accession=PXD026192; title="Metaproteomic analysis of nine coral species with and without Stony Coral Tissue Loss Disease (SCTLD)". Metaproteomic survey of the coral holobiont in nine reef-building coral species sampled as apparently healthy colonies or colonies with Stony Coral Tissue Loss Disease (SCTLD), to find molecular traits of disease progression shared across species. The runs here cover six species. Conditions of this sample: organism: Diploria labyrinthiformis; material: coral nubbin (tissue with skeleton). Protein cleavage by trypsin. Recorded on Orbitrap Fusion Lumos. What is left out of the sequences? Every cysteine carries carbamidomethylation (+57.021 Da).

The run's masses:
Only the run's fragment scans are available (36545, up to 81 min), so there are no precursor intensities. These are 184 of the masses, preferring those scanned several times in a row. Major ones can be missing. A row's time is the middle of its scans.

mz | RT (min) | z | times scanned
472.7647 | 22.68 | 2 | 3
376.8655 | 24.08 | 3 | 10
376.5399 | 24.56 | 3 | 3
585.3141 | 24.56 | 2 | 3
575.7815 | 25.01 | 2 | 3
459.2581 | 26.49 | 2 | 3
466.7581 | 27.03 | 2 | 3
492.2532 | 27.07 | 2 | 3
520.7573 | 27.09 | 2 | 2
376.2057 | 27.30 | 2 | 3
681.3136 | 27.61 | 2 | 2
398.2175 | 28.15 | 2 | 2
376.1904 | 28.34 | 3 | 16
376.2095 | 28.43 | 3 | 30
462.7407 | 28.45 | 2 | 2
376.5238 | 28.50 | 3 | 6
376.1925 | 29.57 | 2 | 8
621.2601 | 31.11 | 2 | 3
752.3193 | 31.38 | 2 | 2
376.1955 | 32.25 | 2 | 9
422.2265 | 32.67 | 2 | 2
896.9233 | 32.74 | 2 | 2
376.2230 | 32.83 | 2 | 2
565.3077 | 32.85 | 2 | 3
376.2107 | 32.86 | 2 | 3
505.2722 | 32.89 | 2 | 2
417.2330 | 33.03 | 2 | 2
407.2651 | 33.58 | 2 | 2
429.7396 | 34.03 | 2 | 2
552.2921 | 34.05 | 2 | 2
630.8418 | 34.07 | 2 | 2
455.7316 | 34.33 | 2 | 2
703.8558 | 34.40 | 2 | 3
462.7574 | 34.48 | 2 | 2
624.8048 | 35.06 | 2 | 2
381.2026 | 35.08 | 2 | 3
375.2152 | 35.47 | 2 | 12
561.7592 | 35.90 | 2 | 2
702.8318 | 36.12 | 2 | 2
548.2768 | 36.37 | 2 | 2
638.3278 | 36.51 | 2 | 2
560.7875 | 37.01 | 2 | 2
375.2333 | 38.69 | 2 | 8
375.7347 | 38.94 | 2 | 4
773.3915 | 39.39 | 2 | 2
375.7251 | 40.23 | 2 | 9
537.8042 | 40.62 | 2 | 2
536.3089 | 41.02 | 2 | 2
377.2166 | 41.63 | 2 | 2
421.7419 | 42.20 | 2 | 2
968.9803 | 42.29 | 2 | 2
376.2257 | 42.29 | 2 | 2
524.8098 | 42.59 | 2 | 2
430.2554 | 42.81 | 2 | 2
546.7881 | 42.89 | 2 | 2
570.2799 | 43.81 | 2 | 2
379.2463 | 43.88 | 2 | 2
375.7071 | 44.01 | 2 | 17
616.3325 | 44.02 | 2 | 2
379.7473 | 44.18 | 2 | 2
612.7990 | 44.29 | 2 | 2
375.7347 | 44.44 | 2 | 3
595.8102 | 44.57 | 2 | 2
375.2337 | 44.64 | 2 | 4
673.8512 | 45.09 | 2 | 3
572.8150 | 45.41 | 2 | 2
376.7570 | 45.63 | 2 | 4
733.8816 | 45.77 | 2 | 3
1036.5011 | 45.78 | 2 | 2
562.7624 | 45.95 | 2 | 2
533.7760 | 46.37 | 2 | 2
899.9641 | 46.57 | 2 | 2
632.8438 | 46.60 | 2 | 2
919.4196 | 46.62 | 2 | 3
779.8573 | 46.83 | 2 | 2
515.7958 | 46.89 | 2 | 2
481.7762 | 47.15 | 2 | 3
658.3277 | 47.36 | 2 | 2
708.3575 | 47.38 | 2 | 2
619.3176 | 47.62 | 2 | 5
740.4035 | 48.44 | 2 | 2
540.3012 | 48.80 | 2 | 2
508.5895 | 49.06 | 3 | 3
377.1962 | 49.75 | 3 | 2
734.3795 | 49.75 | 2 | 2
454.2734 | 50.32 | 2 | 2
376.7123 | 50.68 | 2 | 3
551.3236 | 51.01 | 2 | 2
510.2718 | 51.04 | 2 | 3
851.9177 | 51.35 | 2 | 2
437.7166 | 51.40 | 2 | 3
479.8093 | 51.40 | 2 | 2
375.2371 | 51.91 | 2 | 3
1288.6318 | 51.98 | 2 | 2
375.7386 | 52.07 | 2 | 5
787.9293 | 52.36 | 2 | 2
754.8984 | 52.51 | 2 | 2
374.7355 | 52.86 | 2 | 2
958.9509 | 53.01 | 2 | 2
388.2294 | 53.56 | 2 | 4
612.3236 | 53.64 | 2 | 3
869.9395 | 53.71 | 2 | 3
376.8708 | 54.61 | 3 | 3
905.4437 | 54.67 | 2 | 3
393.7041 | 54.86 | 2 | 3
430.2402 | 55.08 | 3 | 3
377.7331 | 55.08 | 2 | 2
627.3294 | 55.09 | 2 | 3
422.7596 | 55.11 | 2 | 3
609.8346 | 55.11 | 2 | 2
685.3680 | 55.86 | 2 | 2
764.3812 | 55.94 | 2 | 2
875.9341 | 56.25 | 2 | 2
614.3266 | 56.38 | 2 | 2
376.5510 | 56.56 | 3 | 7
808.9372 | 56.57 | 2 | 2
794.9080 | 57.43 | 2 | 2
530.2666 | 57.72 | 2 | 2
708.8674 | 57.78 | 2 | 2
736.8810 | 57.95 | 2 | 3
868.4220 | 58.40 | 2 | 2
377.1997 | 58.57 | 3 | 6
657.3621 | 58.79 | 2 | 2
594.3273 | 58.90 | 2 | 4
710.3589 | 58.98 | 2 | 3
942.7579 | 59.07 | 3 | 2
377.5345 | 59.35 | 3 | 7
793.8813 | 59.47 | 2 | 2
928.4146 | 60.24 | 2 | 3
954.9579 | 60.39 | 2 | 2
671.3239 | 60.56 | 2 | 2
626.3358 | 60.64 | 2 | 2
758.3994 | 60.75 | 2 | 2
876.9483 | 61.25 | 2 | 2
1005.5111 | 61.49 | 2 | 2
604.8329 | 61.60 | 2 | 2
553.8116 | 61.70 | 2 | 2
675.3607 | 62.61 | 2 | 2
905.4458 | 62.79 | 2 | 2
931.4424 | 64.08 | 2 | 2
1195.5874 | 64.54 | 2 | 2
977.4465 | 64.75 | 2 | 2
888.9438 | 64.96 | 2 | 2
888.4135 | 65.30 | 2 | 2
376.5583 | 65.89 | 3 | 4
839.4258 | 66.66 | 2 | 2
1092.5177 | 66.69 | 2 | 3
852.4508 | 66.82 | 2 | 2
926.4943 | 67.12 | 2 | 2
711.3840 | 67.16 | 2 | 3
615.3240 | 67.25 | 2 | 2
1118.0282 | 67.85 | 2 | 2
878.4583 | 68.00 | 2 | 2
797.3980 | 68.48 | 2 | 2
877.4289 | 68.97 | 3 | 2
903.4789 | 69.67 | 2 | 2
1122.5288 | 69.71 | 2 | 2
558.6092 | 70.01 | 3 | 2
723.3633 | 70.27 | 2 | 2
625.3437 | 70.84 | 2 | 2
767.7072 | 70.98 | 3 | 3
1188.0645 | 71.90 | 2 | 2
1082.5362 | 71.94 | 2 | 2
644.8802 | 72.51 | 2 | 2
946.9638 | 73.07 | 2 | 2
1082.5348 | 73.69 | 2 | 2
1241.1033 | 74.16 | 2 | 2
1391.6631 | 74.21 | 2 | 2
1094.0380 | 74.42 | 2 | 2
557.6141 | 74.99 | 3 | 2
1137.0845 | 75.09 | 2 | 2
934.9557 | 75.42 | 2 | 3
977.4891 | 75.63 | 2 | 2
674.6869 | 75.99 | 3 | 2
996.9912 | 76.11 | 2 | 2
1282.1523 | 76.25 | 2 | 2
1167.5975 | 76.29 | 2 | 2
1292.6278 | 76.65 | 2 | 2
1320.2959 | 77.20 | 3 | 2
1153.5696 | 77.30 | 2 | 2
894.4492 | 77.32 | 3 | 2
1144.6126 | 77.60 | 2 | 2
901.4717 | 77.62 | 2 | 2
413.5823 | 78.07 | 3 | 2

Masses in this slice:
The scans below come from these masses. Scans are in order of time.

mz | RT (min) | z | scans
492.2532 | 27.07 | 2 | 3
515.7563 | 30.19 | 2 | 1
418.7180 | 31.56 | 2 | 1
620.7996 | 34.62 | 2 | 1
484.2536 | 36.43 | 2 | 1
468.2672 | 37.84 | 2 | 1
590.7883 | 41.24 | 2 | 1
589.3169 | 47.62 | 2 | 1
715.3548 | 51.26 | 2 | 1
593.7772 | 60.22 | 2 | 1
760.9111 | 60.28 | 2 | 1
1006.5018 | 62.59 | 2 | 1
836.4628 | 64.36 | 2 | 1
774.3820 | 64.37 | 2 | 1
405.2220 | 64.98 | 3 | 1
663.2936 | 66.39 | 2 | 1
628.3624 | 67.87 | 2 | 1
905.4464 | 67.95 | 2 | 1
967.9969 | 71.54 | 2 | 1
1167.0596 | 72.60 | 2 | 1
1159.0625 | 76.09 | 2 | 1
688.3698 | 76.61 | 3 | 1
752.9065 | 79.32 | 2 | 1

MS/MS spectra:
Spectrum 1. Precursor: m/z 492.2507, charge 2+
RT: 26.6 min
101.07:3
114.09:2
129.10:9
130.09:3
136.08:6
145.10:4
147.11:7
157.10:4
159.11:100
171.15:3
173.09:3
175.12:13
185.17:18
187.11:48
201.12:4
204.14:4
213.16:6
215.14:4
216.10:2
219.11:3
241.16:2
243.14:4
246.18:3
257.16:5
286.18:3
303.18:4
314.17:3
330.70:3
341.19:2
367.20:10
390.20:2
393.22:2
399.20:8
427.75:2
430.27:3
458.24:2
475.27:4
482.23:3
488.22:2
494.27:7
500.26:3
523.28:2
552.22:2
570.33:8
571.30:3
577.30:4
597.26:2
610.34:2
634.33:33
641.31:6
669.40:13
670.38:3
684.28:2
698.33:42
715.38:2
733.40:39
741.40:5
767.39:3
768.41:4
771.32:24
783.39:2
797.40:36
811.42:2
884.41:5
Annotated peaks:
- y1 +K, 147.11
- y2 +V, 246.18
- y3 +M[+15.9949], 393.22
- y4 +T, 494.27
- y5 +M[+15.9949], 641.31
- y6 +G, 698.33
- y7 +V, 797.40
- y7(2+), 399.20
- b2 +SV, 187.11
- b3 +V, 286.18
- y1-H2O, 129.10
- y1-NH3, 130.09
- y4-CH4SO, 430.27
- y5-CH4SO, 577.30
- y6-CH4SO, 634.33
- y7-CH4SO, 733.40
- y7-CH4SO(2+), 367.20
- y7-H2O(2+), 390.20
- a2, 159.11
- internal-VG, 157.10
Best match: SVVGM[+15.9949]TM[+15.9949]VK [very high]

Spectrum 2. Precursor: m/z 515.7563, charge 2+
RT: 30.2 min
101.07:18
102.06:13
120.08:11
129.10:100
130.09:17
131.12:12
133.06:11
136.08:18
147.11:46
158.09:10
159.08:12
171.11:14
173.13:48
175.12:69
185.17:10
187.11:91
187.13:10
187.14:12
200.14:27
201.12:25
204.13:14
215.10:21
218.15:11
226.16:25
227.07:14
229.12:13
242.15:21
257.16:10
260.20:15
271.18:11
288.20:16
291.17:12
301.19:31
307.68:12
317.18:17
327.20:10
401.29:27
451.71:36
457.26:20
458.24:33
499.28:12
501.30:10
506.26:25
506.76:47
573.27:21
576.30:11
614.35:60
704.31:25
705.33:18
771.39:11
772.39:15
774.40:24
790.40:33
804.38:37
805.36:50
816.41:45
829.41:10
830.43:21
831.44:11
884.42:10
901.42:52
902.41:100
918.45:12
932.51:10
Annotated peaks:
- y1 +R, 175.12
- y6, 704.31
- y7 +T, 805.36
- y8 +P, 902.41
- y8(2+), 451.71
- b2 +KP, 226.16
- b3 +T, 327.20
- b5 +MD, 573.27
- y1-NH3, 158.09
Best match: KPTMDAPN[+0.9840]R [very high]

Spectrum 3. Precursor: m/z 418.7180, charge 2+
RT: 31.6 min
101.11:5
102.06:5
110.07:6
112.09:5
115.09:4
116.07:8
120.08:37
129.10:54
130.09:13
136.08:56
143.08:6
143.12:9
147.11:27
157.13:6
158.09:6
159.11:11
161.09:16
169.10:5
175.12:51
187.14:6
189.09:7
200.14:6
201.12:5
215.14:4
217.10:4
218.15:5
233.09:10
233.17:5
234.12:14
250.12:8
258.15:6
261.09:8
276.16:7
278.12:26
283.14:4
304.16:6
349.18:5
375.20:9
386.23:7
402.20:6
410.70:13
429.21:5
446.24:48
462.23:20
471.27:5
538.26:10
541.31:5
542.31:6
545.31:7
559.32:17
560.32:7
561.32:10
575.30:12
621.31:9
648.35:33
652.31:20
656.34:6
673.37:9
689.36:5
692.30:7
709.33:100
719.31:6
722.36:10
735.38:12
Annotated peaks:
- y1 +R, 175.12
- y2 +E, 304.16
- y5 +ISA, 575.30
- y6 +N, 689.36
- b3 +FNI, 375.20
- b4 +S, 462.23
- y1-NH3, 158.09
- a2, 234.12
- E immonium, 102.06
- R-NH3 immonium, 112.09
- F immonium, 120.08
Best match: FNISAER [moderate]; or FLNASER [very low]
More than one sequence is compatible with the scan.

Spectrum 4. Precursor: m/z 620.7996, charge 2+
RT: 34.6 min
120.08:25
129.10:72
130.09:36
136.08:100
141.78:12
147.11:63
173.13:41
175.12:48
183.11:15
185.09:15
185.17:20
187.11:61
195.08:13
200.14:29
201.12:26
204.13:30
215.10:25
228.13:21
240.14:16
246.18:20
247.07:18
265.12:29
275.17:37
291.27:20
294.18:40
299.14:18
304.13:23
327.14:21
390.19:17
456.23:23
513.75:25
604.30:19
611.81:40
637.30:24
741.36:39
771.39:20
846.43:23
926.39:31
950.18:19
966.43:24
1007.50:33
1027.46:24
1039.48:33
Annotated peaks:
- y1 +K, 147.11
- y2 +G, 204.13
- y3 +A, 275.17
- y4 +N[+0.9840], 390.19
- y6 +DV, 604.30
- y7 +H, 741.36
- y9(2+) +GL, 456.23
- y10(2+) +D, 513.75
- b2 +DV, 215.10
- b6, 637.30
- b9 +DVN[+0.9840], 966.43
- y1-H2O, 129.10
- y1-NH3, 130.09
- a2, 187.11
Best match: DVDGLHDVN[+0.9840]AGK [very high]

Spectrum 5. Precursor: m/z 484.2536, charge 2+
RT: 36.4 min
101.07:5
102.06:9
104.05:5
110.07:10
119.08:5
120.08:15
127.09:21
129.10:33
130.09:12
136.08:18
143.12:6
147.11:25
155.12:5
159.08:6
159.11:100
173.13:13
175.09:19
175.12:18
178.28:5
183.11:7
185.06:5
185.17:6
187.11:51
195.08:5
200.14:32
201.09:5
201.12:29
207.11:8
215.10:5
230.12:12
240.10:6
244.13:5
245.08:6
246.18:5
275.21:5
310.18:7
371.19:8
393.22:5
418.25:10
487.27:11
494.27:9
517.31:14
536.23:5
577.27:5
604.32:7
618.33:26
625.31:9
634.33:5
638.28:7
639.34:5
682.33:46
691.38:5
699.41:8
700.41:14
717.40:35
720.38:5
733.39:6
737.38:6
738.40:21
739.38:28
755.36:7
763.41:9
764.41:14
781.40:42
Relative to scan 1, this peptide measures about 15.99 Da lighter. Shared peaks include scan 1's b2, y1, y2, y3 and y4. Shifted by that mass: scan 1's y5 to 625.31, y6 to 682.33, y7 to 781.40.
Annotated peaks:
- y1 +K, 147.11
- y2 +V, 246.18
- y3 +M[+15.9949], 393.22
- y4 +T, 494.27
- y5 +M, 625.31
- y6 +G, 682.33
- y7 +V, 781.40
- b2 +SV, 187.11
- y1-H2O, 129.10
- y1-NH3, 130.09
- y6-CH4SO, 618.33
- y7-CH4SO, 717.40
- a2, 159.11
- M immonium, 104.05
Best match: SVVGMTM[+15.9949]VK [very high]

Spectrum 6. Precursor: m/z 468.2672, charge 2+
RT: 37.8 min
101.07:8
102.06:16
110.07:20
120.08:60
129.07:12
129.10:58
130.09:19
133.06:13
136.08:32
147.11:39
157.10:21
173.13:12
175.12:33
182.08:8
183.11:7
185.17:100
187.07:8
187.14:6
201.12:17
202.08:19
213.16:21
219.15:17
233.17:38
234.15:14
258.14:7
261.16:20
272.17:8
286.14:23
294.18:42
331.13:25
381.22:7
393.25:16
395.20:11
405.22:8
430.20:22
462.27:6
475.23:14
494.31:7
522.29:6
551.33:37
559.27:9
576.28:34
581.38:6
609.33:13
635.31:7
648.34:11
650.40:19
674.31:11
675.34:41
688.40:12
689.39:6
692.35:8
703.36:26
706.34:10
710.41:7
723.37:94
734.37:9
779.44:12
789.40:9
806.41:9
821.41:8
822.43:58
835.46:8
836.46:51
Annotated peaks:
- y1 +K, 147.11
- y4 +PHL, 494.31
- y5 +G, 551.33
- y6 +V, 650.40
- y7 +E, 779.44
- y8 +G, 836.46
- b2 +VG, 157.10
- b3 +E, 286.14
- y1-NH3, 130.09
- y7-H2O(2+), 381.22
- a2, 129.10
- a3, 258.14
- internal-GPHL, 405.22
- E immonium, 102.06
- H immonium, 110.07
Best match: VGEVGPHLK [high]

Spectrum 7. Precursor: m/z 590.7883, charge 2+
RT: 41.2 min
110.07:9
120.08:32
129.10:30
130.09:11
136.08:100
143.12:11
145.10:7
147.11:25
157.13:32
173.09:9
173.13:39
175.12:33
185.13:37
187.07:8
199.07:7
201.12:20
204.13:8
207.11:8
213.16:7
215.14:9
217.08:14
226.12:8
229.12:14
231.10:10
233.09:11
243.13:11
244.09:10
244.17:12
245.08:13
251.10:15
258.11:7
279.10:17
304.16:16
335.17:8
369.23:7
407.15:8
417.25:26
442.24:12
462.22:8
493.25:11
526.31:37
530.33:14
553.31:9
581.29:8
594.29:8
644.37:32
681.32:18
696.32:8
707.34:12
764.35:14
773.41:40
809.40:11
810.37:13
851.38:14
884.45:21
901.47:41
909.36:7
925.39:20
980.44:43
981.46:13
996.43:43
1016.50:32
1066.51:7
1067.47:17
Annotated peaks:
- y1 +K, 147.11
- y2 +G, 204.13
- y3 +M, 335.17
- y5 +GT, 493.25
- y6 +T, 594.29
- y7 +S, 681.32
- y8 +E, 810.37
- y9 +D, 925.39
- y10 +A, 996.43
- y11 +A, 1067.47
- b2 +LA, 185.13
- y1-H2O, 129.10
- y1-NH3, 130.09
- a2, 157.13
- internal-AAD, 258.11
Best match: LAADESTGTMGK [very high]

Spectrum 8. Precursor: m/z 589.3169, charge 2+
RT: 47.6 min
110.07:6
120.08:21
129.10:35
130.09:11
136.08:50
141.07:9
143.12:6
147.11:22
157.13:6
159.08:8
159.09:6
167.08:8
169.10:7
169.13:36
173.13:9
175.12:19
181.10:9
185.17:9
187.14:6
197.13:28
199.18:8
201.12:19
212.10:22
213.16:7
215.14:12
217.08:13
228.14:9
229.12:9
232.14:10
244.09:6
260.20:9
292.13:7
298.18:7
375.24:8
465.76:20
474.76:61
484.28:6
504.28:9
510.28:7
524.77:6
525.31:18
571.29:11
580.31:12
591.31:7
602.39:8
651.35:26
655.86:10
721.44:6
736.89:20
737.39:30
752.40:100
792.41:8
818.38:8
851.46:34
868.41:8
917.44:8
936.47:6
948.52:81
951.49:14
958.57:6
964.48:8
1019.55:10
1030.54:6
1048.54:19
Annotated peaks:
- y1 +R, 175.12
- y3 +SI, 375.24
- y4 +E, 504.28
- y5 +F, 651.35
- y6 +T, 752.40
- y7 +V, 851.46
- y8 +P, 948.52
- y8(2+), 474.76
- y9 +A, 1019.55
- y9(2+), 510.28
- b2 +AS, 159.08
- y8-H2O(2+), 465.76
- b2-H2O, 141.07
- b3-H2O, 212.10
- parent-H2O(2+), 580.31
- internal-AP, 169.10
- internal-PV-CO, 169.13
- internal-VT-CO, 173.13
- internal-PV, 197.13
- internal-VT, 201.12
- internal-ES, 217.08
- internal-PVT, 298.18
- F immonium, 120.08
Best match: ASAPVTFESIR [very high]

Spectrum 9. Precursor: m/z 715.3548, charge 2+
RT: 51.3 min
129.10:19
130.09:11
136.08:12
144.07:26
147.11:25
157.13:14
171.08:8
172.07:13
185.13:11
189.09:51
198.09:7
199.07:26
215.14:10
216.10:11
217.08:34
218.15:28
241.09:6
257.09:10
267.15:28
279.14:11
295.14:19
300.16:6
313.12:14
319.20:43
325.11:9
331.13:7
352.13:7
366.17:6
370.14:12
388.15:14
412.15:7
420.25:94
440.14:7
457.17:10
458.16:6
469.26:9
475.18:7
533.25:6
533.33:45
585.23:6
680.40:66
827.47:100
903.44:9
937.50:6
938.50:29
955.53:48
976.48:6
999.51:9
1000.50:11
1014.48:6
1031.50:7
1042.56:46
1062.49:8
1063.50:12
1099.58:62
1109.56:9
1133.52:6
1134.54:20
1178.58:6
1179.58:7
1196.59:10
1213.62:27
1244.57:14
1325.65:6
Annotated peaks:
- y1 +K, 147.11
- y2 +A, 218.15
- y3 +T, 319.20
- y4 +T, 420.25
- y5 +I, 533.33
- y6 +F, 680.40
- y7 +F, 827.47
- y8 +Q, 955.53
- y9 +S, 1042.56
- y10 +G, 1099.58
- y11 +N, 1213.62
- b2 +DT, 217.08
- b3 +N, 331.13
- b4 +G, 388.15
- b5 +S, 475.18
- y1-H2O, 129.10
- y1-NH3, 130.09
- y8-NH3, 938.50
- y8-H2O(2+), 469.26
- y11-NH3, 1196.59
- b2-H2O, 199.07
- b3-H2O, 313.12
- b4-H2O, 370.14
- b5-H2O, 457.17
- b6-H2O, 585.23
- a2, 189.09
- internal-NG, 172.07
- internal-TN-H2O, 198.09
- internal-IT, 215.14
- internal-TN, 216.10
- internal-FF-CO, 267.15
- internal-FF, 295.14
Best match: DTNGSQFFITTAK [very high]

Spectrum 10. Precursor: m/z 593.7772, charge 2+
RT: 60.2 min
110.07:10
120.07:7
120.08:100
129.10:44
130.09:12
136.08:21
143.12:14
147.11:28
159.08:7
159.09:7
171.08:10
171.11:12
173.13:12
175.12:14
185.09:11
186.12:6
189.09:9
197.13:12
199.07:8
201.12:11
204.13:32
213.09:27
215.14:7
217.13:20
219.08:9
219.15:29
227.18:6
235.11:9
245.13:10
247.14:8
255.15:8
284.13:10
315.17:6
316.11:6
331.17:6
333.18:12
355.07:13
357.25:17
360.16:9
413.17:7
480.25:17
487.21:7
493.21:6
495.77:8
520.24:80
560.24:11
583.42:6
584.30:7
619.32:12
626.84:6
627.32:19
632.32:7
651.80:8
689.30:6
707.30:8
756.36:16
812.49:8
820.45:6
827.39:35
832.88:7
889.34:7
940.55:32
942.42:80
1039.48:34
Annotated peaks:
- y1 +K, 147.11
- y2 +G, 204.13
- y3 +Q[+0.9840], 333.18
- y4 +F, 480.25
- y5 +F, 627.32
- y6 +E, 756.36
- y7 +A, 827.39
- y8 +D, 942.42
- y9 +P, 1039.48
- y9(2+), 520.24
- b2 +FP, 245.13
- b3 +D, 360.16
- b5 +AE, 560.24
- b6 +F, 707.30
- y1-H2O, 129.10
- y1-NH3, 130.09
- y2-H2O, 186.12
- y3-H2O, 315.17
- b6-H2O, 689.30
- a2, 217.13
- internal-PD-CO, 185.09
- internal-PD, 213.09
- internal-PDA, 284.13
- internal-DAE, 316.11
- internal-PDAE, 413.17
- F immonium, 120.08
Best match: FPDAEFFQ[+0.9840]GK [very high]

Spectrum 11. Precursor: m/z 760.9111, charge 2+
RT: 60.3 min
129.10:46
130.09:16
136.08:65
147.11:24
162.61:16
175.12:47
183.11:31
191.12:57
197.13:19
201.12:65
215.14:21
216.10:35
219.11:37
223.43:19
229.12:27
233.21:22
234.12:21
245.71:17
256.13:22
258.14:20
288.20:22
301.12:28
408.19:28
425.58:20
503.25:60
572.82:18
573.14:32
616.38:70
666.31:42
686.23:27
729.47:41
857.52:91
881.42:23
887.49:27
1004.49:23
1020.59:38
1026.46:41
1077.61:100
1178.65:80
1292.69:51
Annotated peaks:
- y1 +R, 175.12
- y2 +I, 288.20
- y5 +LNT, 616.38
- y6 +L, 729.47
- y7 +Q, 857.52
- y8 +Y, 1020.59
- y9 +G, 1077.61
- y10 +T, 1178.65
- y11 +N, 1292.69
- b2 +EV, 229.12
- a2, 201.12
- internal-TI-H2O, 197.13
- internal-TI, 215.14
- internal-NT, 216.10
- Y immonium, 136.08
Best match: EVNTGYQLLNTIR [very high]

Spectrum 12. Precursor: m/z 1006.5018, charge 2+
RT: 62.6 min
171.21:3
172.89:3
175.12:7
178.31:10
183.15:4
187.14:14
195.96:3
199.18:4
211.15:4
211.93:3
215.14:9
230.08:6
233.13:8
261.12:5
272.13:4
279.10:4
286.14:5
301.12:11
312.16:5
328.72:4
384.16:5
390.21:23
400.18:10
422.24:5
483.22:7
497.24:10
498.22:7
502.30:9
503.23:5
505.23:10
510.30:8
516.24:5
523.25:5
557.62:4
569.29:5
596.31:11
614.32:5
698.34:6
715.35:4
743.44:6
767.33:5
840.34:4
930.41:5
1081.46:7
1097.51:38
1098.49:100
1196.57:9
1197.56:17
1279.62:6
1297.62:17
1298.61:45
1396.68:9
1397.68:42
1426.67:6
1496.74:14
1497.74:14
Annotated peaks:
- y1 +R, 175.12
- y3 +SQ, 390.21
- y4 +D, 505.23
- y6 +FN[+0.9840], 767.33
- y7 +Y, 930.41
- y9 +PA, 1098.49
- y10 +V, 1197.56
- y11 +T, 1298.61
- b2 +TI, 215.14
- y9-NH3, 1081.46
- a2, 187.14
- internal-DAV, 286.14
Best match: TITDAVITVPAYFN[+0.9840]DSQR [high]; or TITDAIVTVPAYFN[+0.9840]DSQR [very low]
Two adjacent residues could be the other way round.

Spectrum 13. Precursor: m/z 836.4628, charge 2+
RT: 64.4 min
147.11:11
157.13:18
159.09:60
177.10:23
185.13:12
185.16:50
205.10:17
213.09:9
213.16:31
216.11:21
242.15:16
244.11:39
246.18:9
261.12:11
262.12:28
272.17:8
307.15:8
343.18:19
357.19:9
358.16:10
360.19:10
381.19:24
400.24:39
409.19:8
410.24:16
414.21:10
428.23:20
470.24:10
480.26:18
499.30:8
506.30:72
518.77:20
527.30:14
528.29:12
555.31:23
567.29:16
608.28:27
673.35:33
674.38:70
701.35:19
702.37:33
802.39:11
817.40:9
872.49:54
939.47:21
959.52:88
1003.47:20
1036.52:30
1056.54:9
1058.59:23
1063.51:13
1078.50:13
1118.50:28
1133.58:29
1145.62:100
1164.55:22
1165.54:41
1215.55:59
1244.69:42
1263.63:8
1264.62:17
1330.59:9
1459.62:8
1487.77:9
Annotated peaks:
- y1 +K, 147.11
- y2 +V, 246.18
- y4 +PY, 506.30
- y6 +PA, 674.38
- y8 +PT, 872.49
- y9 +S, 959.52
- y9(2+), 480.26
- y10 +V, 1058.59
- y11 +S, 1145.62
- y12 +V, 1244.69
- b2 +AL, 185.13
- b3 +G, 242.15
- b4 +W, 428.23
- b5 +V, 527.30
- a2, 157.13
- a4, 400.24
- a5, 499.30
- internal-GW-CO, 216.11
- internal-GW, 244.11
- internal-PY, 261.12
- internal-GWV, 343.18
- internal-LGW, 357.19
- internal-PYV, 360.19
- internal-PAPYV, 528.29
- W immonium, 159.09
Best match: ALGWVSVSPTPAPYVK [very high]

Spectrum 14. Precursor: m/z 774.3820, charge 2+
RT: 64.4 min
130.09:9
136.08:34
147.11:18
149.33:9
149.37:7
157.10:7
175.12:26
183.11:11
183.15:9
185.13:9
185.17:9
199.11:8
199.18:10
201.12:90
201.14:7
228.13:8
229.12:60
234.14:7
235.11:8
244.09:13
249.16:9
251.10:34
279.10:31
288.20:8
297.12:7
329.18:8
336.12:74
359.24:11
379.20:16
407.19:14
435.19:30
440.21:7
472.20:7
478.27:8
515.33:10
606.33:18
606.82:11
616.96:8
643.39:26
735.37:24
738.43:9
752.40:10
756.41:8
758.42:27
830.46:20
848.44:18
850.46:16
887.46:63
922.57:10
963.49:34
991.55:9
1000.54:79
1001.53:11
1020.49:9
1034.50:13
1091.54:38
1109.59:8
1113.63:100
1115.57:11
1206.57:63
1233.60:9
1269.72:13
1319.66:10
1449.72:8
Annotated peaks:
- y1 +K, 147.11
- y3 +TM, 379.20
- y4 +V, 478.27
- y5 +Q, 606.33
- y6 +E, 735.37
- y7 +L, 848.44
- y8 +D, 963.49
- y10 +GA, 1091.54
- y11 +D, 1206.57
- y12 +L, 1319.66
- b2 +DL, 229.12
- y1-NH3, 130.09
- y7-H2O, 830.46
- a2, 201.12
- internal-DGA, 244.09
- internal-QVT, 329.18
Best match: DLLDGADLEQVTMK [high]

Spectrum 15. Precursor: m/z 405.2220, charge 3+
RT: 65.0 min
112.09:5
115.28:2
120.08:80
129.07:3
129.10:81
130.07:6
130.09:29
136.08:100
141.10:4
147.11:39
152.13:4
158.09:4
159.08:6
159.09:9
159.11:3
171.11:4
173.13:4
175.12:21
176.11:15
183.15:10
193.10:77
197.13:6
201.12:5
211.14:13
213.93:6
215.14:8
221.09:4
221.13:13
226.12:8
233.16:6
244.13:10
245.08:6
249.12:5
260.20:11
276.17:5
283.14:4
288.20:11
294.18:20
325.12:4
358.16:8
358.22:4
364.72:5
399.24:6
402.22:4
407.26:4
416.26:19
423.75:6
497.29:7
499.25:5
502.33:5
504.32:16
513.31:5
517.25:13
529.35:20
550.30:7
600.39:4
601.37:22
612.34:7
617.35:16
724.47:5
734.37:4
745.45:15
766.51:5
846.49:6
Annotated peaks:
- y1 +K, 147.11
- y2 +L, 260.20
- y4 +EL, 502.33
- y5 +D, 617.35
- y6 +K, 745.45
- y7 +T, 846.49
- y7(2+), 423.75
- y8(2+) +F, 497.29
- b2 +GY, 221.09
- y1-H2O, 129.10
- y1-NH3, 130.09
- y6-NH3(2+), 364.72
- a2, 193.10
- internal-FT-CO, 221.13
- internal-KD, 244.13
- internal-DE, 245.08
- internal-FT, 249.12
- internal-DEL, 358.16
- F immonium, 120.08
- Y immonium, 136.08
Best match: GYFTKDELLK [very high]

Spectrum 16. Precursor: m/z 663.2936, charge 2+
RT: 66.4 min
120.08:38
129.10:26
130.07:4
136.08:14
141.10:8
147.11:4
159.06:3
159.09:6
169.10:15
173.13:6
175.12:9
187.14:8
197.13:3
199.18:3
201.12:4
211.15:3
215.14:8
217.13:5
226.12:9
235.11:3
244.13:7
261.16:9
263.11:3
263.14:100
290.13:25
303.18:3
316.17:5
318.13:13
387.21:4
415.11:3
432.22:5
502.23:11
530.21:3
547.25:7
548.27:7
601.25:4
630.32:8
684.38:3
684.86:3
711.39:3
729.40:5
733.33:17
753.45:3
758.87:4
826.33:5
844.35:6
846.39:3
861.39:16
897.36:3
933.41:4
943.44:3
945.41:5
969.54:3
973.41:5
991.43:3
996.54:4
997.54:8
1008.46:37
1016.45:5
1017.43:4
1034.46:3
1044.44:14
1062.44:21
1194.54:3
Annotated peaks:
- y1 +R, 175.12
- y2 +Q, 303.18
- y3 +E, 432.22
- y4 +D, 547.25
- y5 +W, 733.33
- y6 +Q, 861.39
- y7 +F, 1008.46
- y8 +W, 1194.54
- b2 +MW, 318.13
- y7-NH3, 991.43
- a2, 290.13
- F immonium, 120.08
- W immonium, 159.09
Best match: MWFQWDEQR [very high]

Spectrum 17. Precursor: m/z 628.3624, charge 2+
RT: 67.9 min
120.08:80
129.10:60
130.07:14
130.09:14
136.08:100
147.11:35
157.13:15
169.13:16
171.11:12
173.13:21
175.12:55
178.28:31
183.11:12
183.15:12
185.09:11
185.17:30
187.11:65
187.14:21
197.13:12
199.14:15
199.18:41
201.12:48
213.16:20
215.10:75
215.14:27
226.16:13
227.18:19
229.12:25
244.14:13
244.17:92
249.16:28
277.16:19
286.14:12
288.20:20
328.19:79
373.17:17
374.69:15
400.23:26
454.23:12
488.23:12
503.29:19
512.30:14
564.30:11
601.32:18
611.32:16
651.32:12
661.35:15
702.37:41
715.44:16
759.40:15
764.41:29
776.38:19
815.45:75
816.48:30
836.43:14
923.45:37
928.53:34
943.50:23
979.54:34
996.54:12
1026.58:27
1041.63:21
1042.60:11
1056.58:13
Annotated peaks:
- y1 +K, 147.11
- y2 +P, 244.17
- y4 +ED, 488.23
- y5 +L, 601.32
- y6 +T, 702.37
- y7 +L, 815.45
- y8 +I, 928.53
- b2 +DV, 215.10
- b3 +L, 328.19
- y1-H2O, 129.10
- y1-NH3, 130.09
- y2-H2O, 226.16
- a2, 187.11
Best match: DVLILTLEDPK [very high]

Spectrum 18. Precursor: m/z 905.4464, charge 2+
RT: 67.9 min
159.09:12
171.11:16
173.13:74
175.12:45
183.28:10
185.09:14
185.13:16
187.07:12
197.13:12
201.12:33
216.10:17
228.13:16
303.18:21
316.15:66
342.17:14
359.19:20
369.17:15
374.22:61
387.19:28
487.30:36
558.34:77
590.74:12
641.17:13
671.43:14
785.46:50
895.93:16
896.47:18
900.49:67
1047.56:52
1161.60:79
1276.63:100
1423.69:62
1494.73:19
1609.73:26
Annotated peaks:
- y1 +R, 175.12
- y2 +Q, 303.18
- y3 +A, 374.22
- y4 +L, 487.30
- y5 +A, 558.34
- y6 +I, 671.43
- y7 +N, 785.46
- y8 +D, 900.49
- y9 +F, 1047.56
- y10 +N, 1161.60
- y11 +D, 1276.63
- y12 +F, 1423.69
- y13 +A, 1494.73
- b2 +SI, 201.12
- b3 +D, 316.15
- b4 +A, 387.19
- b4-H2O, 369.17
- a2, 173.13
- a4, 359.19
- internal-IA, 185.13
- internal-DA, 187.07
- internal-NI, 228.13
Best match: SIDAFDNFDNIALAQR [very high]

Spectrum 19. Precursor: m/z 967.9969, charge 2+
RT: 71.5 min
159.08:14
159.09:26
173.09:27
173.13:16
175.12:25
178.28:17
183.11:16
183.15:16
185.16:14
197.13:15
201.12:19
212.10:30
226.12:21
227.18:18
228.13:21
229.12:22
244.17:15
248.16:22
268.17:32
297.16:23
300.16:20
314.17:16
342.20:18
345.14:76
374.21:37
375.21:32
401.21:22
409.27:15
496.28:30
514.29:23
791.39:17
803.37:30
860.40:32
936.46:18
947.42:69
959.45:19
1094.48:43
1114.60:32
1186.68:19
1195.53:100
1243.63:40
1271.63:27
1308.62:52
Annotated peaks:
- y1 +R, 175.12
- y3 +AQ, 374.21
- y7, 803.37
- y9 +SG, 947.42
- y10 +F, 1094.48
- y11 +T, 1195.53
- y12 +L, 1308.62
- b5, 514.29
- b2-H2O, 197.13
- b3-H2O, 268.17
- b5-H2O, 496.28
- internal-TA, 173.09
- internal-LD-CO, 201.12
- internal-LL, 227.18
- internal-LD, 229.12
- internal-ALD, 300.16
- internal-LDL, 342.20
- internal-SGAE, 345.14
- internal-TALD, 401.21
Best match: LTALDLLTFSGAENDAQR [very high]

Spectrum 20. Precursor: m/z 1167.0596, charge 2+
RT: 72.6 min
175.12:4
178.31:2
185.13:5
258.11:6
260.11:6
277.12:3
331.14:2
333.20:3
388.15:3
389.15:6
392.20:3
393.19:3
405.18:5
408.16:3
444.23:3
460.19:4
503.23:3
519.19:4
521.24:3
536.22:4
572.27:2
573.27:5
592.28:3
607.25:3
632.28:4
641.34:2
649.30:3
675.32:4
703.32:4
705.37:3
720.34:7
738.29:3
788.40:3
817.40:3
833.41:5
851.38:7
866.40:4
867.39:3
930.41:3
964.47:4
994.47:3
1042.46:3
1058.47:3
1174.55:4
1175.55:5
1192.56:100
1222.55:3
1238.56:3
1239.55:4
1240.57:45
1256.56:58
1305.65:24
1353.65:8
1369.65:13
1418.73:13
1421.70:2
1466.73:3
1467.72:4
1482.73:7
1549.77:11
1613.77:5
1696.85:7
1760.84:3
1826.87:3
Annotated peaks:
- y1 +R, 175.12
- y3 +AM[+15.9949], 393.19
- y8, 930.41
- y10 +GA, 1058.47
- y12 +PT, 1256.56
- y13 +L, 1369.65
- y14 +L, 1482.73
- y15 +M, 1613.77
- y16 +F, 1760.84
- b2 +LA, 185.13
- b4 +MQ, 444.23
- b5 +E, 573.27
- b6 +F, 720.34
- b7 +M, 851.38
- b8 +L, 964.47
- y8-CH4SO, 866.40
- y12-CH4SO, 1192.56
- y12-H2O, 1238.56
- y13-CH4SO, 1305.65
- y14-CH4SO, 1418.73
- y15-CH4SO, 1549.77
- y16-CH4SO, 1696.85
- b6-NH3, 703.32
- internal-AMQ, 331.14
- internal-MQE, 389.15
- internal-FML, 392.20
- internal-QEF, 405.18
- internal-EFM, 408.16
- internal-AMQE, 460.19
- internal-EFML, 521.24
- internal-MQEF, 536.22
- y12-H2O M+1, 1239.55
Best match: LAMQEFMLLPTGASSFSEAM[+15.9949]R [very high]

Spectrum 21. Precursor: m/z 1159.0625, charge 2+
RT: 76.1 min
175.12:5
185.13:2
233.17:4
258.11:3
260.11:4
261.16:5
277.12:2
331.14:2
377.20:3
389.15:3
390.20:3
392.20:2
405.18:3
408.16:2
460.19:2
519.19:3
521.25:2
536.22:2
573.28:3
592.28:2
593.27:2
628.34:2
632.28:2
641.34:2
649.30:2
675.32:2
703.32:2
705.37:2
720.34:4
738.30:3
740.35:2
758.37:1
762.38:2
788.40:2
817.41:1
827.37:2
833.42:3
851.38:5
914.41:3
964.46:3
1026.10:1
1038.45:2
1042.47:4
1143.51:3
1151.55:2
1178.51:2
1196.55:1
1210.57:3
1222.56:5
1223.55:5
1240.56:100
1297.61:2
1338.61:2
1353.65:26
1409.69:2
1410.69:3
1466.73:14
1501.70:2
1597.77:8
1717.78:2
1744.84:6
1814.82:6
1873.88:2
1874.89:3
Compared with scan 20, the neutral mass is about 15.99 Da lighter. Recurring here: scan 20's b2, b5, b6, b7, b8 and y1. Shifted by that mass: scan 20's y3 to 377.20, y8 to 914.41, y10 to 1042.47, y12 to 1240.56, y13 to 1353.65.
Annotated peaks:
- y1 +R, 175.12
- y3 +AM, 377.20
- y5 +SE, 593.27
- y6 +F, 740.35
- y7 +S, 827.37
- y8 +S, 914.41
- y10 +GA, 1042.47
- y11 +T, 1143.51
- y12 +P, 1240.56
- y13 +L, 1353.65
- y14 +L, 1466.73
- y15 +M, 1597.77
- y16 +F, 1744.84
- y17 +E, 1873.88
- b2 +LA, 185.13
- b5 +MQE, 573.28
- b6 +F, 720.34
- b7 +M, 851.38
- b8 +L, 964.46
- y12-H2O, 1222.56
- y12-NH3, 1223.55
- b6-NH3, 703.32
- internal-QE, 258.11
- internal-MQ, 260.11
- internal-EF, 277.12
- internal-AMQ, 331.14
- internal-MQE, 389.15
- internal-FML, 392.20
- internal-QEF, 405.18
- internal-EFM, 408.16
- internal-EFML, 521.25
- internal-MQEF, 536.22
- y17 M+1, 1874.89
Best match: LAMQEFMLLPTGASSFSEAMR [very high]

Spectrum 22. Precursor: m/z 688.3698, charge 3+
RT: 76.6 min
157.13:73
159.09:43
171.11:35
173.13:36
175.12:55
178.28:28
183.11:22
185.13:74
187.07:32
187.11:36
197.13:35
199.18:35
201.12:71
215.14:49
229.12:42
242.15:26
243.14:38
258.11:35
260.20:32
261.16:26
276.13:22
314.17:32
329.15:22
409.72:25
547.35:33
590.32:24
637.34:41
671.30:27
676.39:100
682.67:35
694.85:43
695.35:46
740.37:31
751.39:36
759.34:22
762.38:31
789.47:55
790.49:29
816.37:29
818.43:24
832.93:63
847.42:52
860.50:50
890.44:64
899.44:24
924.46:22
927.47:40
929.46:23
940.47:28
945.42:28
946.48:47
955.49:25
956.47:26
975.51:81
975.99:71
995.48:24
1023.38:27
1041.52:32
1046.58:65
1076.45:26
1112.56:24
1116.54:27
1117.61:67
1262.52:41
Annotated peaks:
- y2 +LK, 260.20
- y5 +SSL, 547.35
- y6 +E, 676.39
- y7 +I, 789.47
- y8 +A, 860.50
- y10 +AD, 1046.58
- y11 +A, 1117.61
- b2 +AL, 185.13
- b3 +E, 314.17
- b5 +IY, 590.32
- b7 +EQ, 847.42
- b8 +V, 946.48
- b8-NH3, 929.46
- a2, 157.13
- internal-VAA, 242.15
- internal-AAD, 258.11
- internal-AADA, 329.15
Best match: ALEIYEQVAADAIESSLLK [very high]

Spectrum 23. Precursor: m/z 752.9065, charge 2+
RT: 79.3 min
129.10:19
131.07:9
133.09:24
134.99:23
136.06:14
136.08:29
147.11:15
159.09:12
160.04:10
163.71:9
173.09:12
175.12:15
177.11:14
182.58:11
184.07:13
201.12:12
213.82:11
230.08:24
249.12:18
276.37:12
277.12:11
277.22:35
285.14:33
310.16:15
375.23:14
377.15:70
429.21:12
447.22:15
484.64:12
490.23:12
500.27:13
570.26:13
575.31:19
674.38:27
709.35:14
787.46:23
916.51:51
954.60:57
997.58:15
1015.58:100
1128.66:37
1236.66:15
Annotated peaks:
- y1 +R, 175.12
- y3 +SL, 375.23
- y5 +EA, 575.31
- y6 +V, 674.38
- y7 +L, 787.46
- y8 +E, 916.51
- y9 +V, 1015.58
- y10 +I, 1128.66
- b2 +ND, 230.08
- b3 +F, 377.15
- b4 +I, 490.23
- y9-H2O, 997.58
- internal-SL, 201.12
Best match: NDFIVELVEASLR [very high]

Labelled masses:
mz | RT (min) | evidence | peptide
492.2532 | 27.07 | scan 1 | SVVGM[+15.9949]TM[+15.9949]VK
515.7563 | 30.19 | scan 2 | KPTMDAPN[+0.9840]R
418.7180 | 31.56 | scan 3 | FNISAER (uncertain)
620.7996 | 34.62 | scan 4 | DVDGLHDVN[+0.9840]AGK
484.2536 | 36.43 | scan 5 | SVVGMTM[+15.9949]VK
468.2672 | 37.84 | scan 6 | VGEVGPHLK
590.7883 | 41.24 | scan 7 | LAADESTGTMGK
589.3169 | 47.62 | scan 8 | ASAPVTFESIR
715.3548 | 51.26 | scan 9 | DTNGSQFFITTAK
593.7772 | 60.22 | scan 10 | FPDAEFFQ[+0.9840]GK
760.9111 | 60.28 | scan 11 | EVNTGYQLLNTIR
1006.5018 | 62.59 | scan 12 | TITDAVITVPAYFN[+0.9840]DSQR
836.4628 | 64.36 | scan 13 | ALGWVSVSPTPAPYVK
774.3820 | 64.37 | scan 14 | DLLDGADLEQVTMK
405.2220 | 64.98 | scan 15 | GYFTKDELLK
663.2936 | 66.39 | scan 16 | MWFQWDEQR
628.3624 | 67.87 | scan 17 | DVLILTLEDPK
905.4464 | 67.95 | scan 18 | SIDAFDNFDNIALAQR
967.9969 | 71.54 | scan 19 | LTALDLLTFSGAENDAQR
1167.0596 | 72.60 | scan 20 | LAMQEFMLLPTGASSFSEAM[+15.9949]R
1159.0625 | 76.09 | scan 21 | LAMQEFMLLPTGASSFSEAMR
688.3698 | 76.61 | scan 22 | ALEIYEQVAADAIESSLLK
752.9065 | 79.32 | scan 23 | NDFIVELVEASLR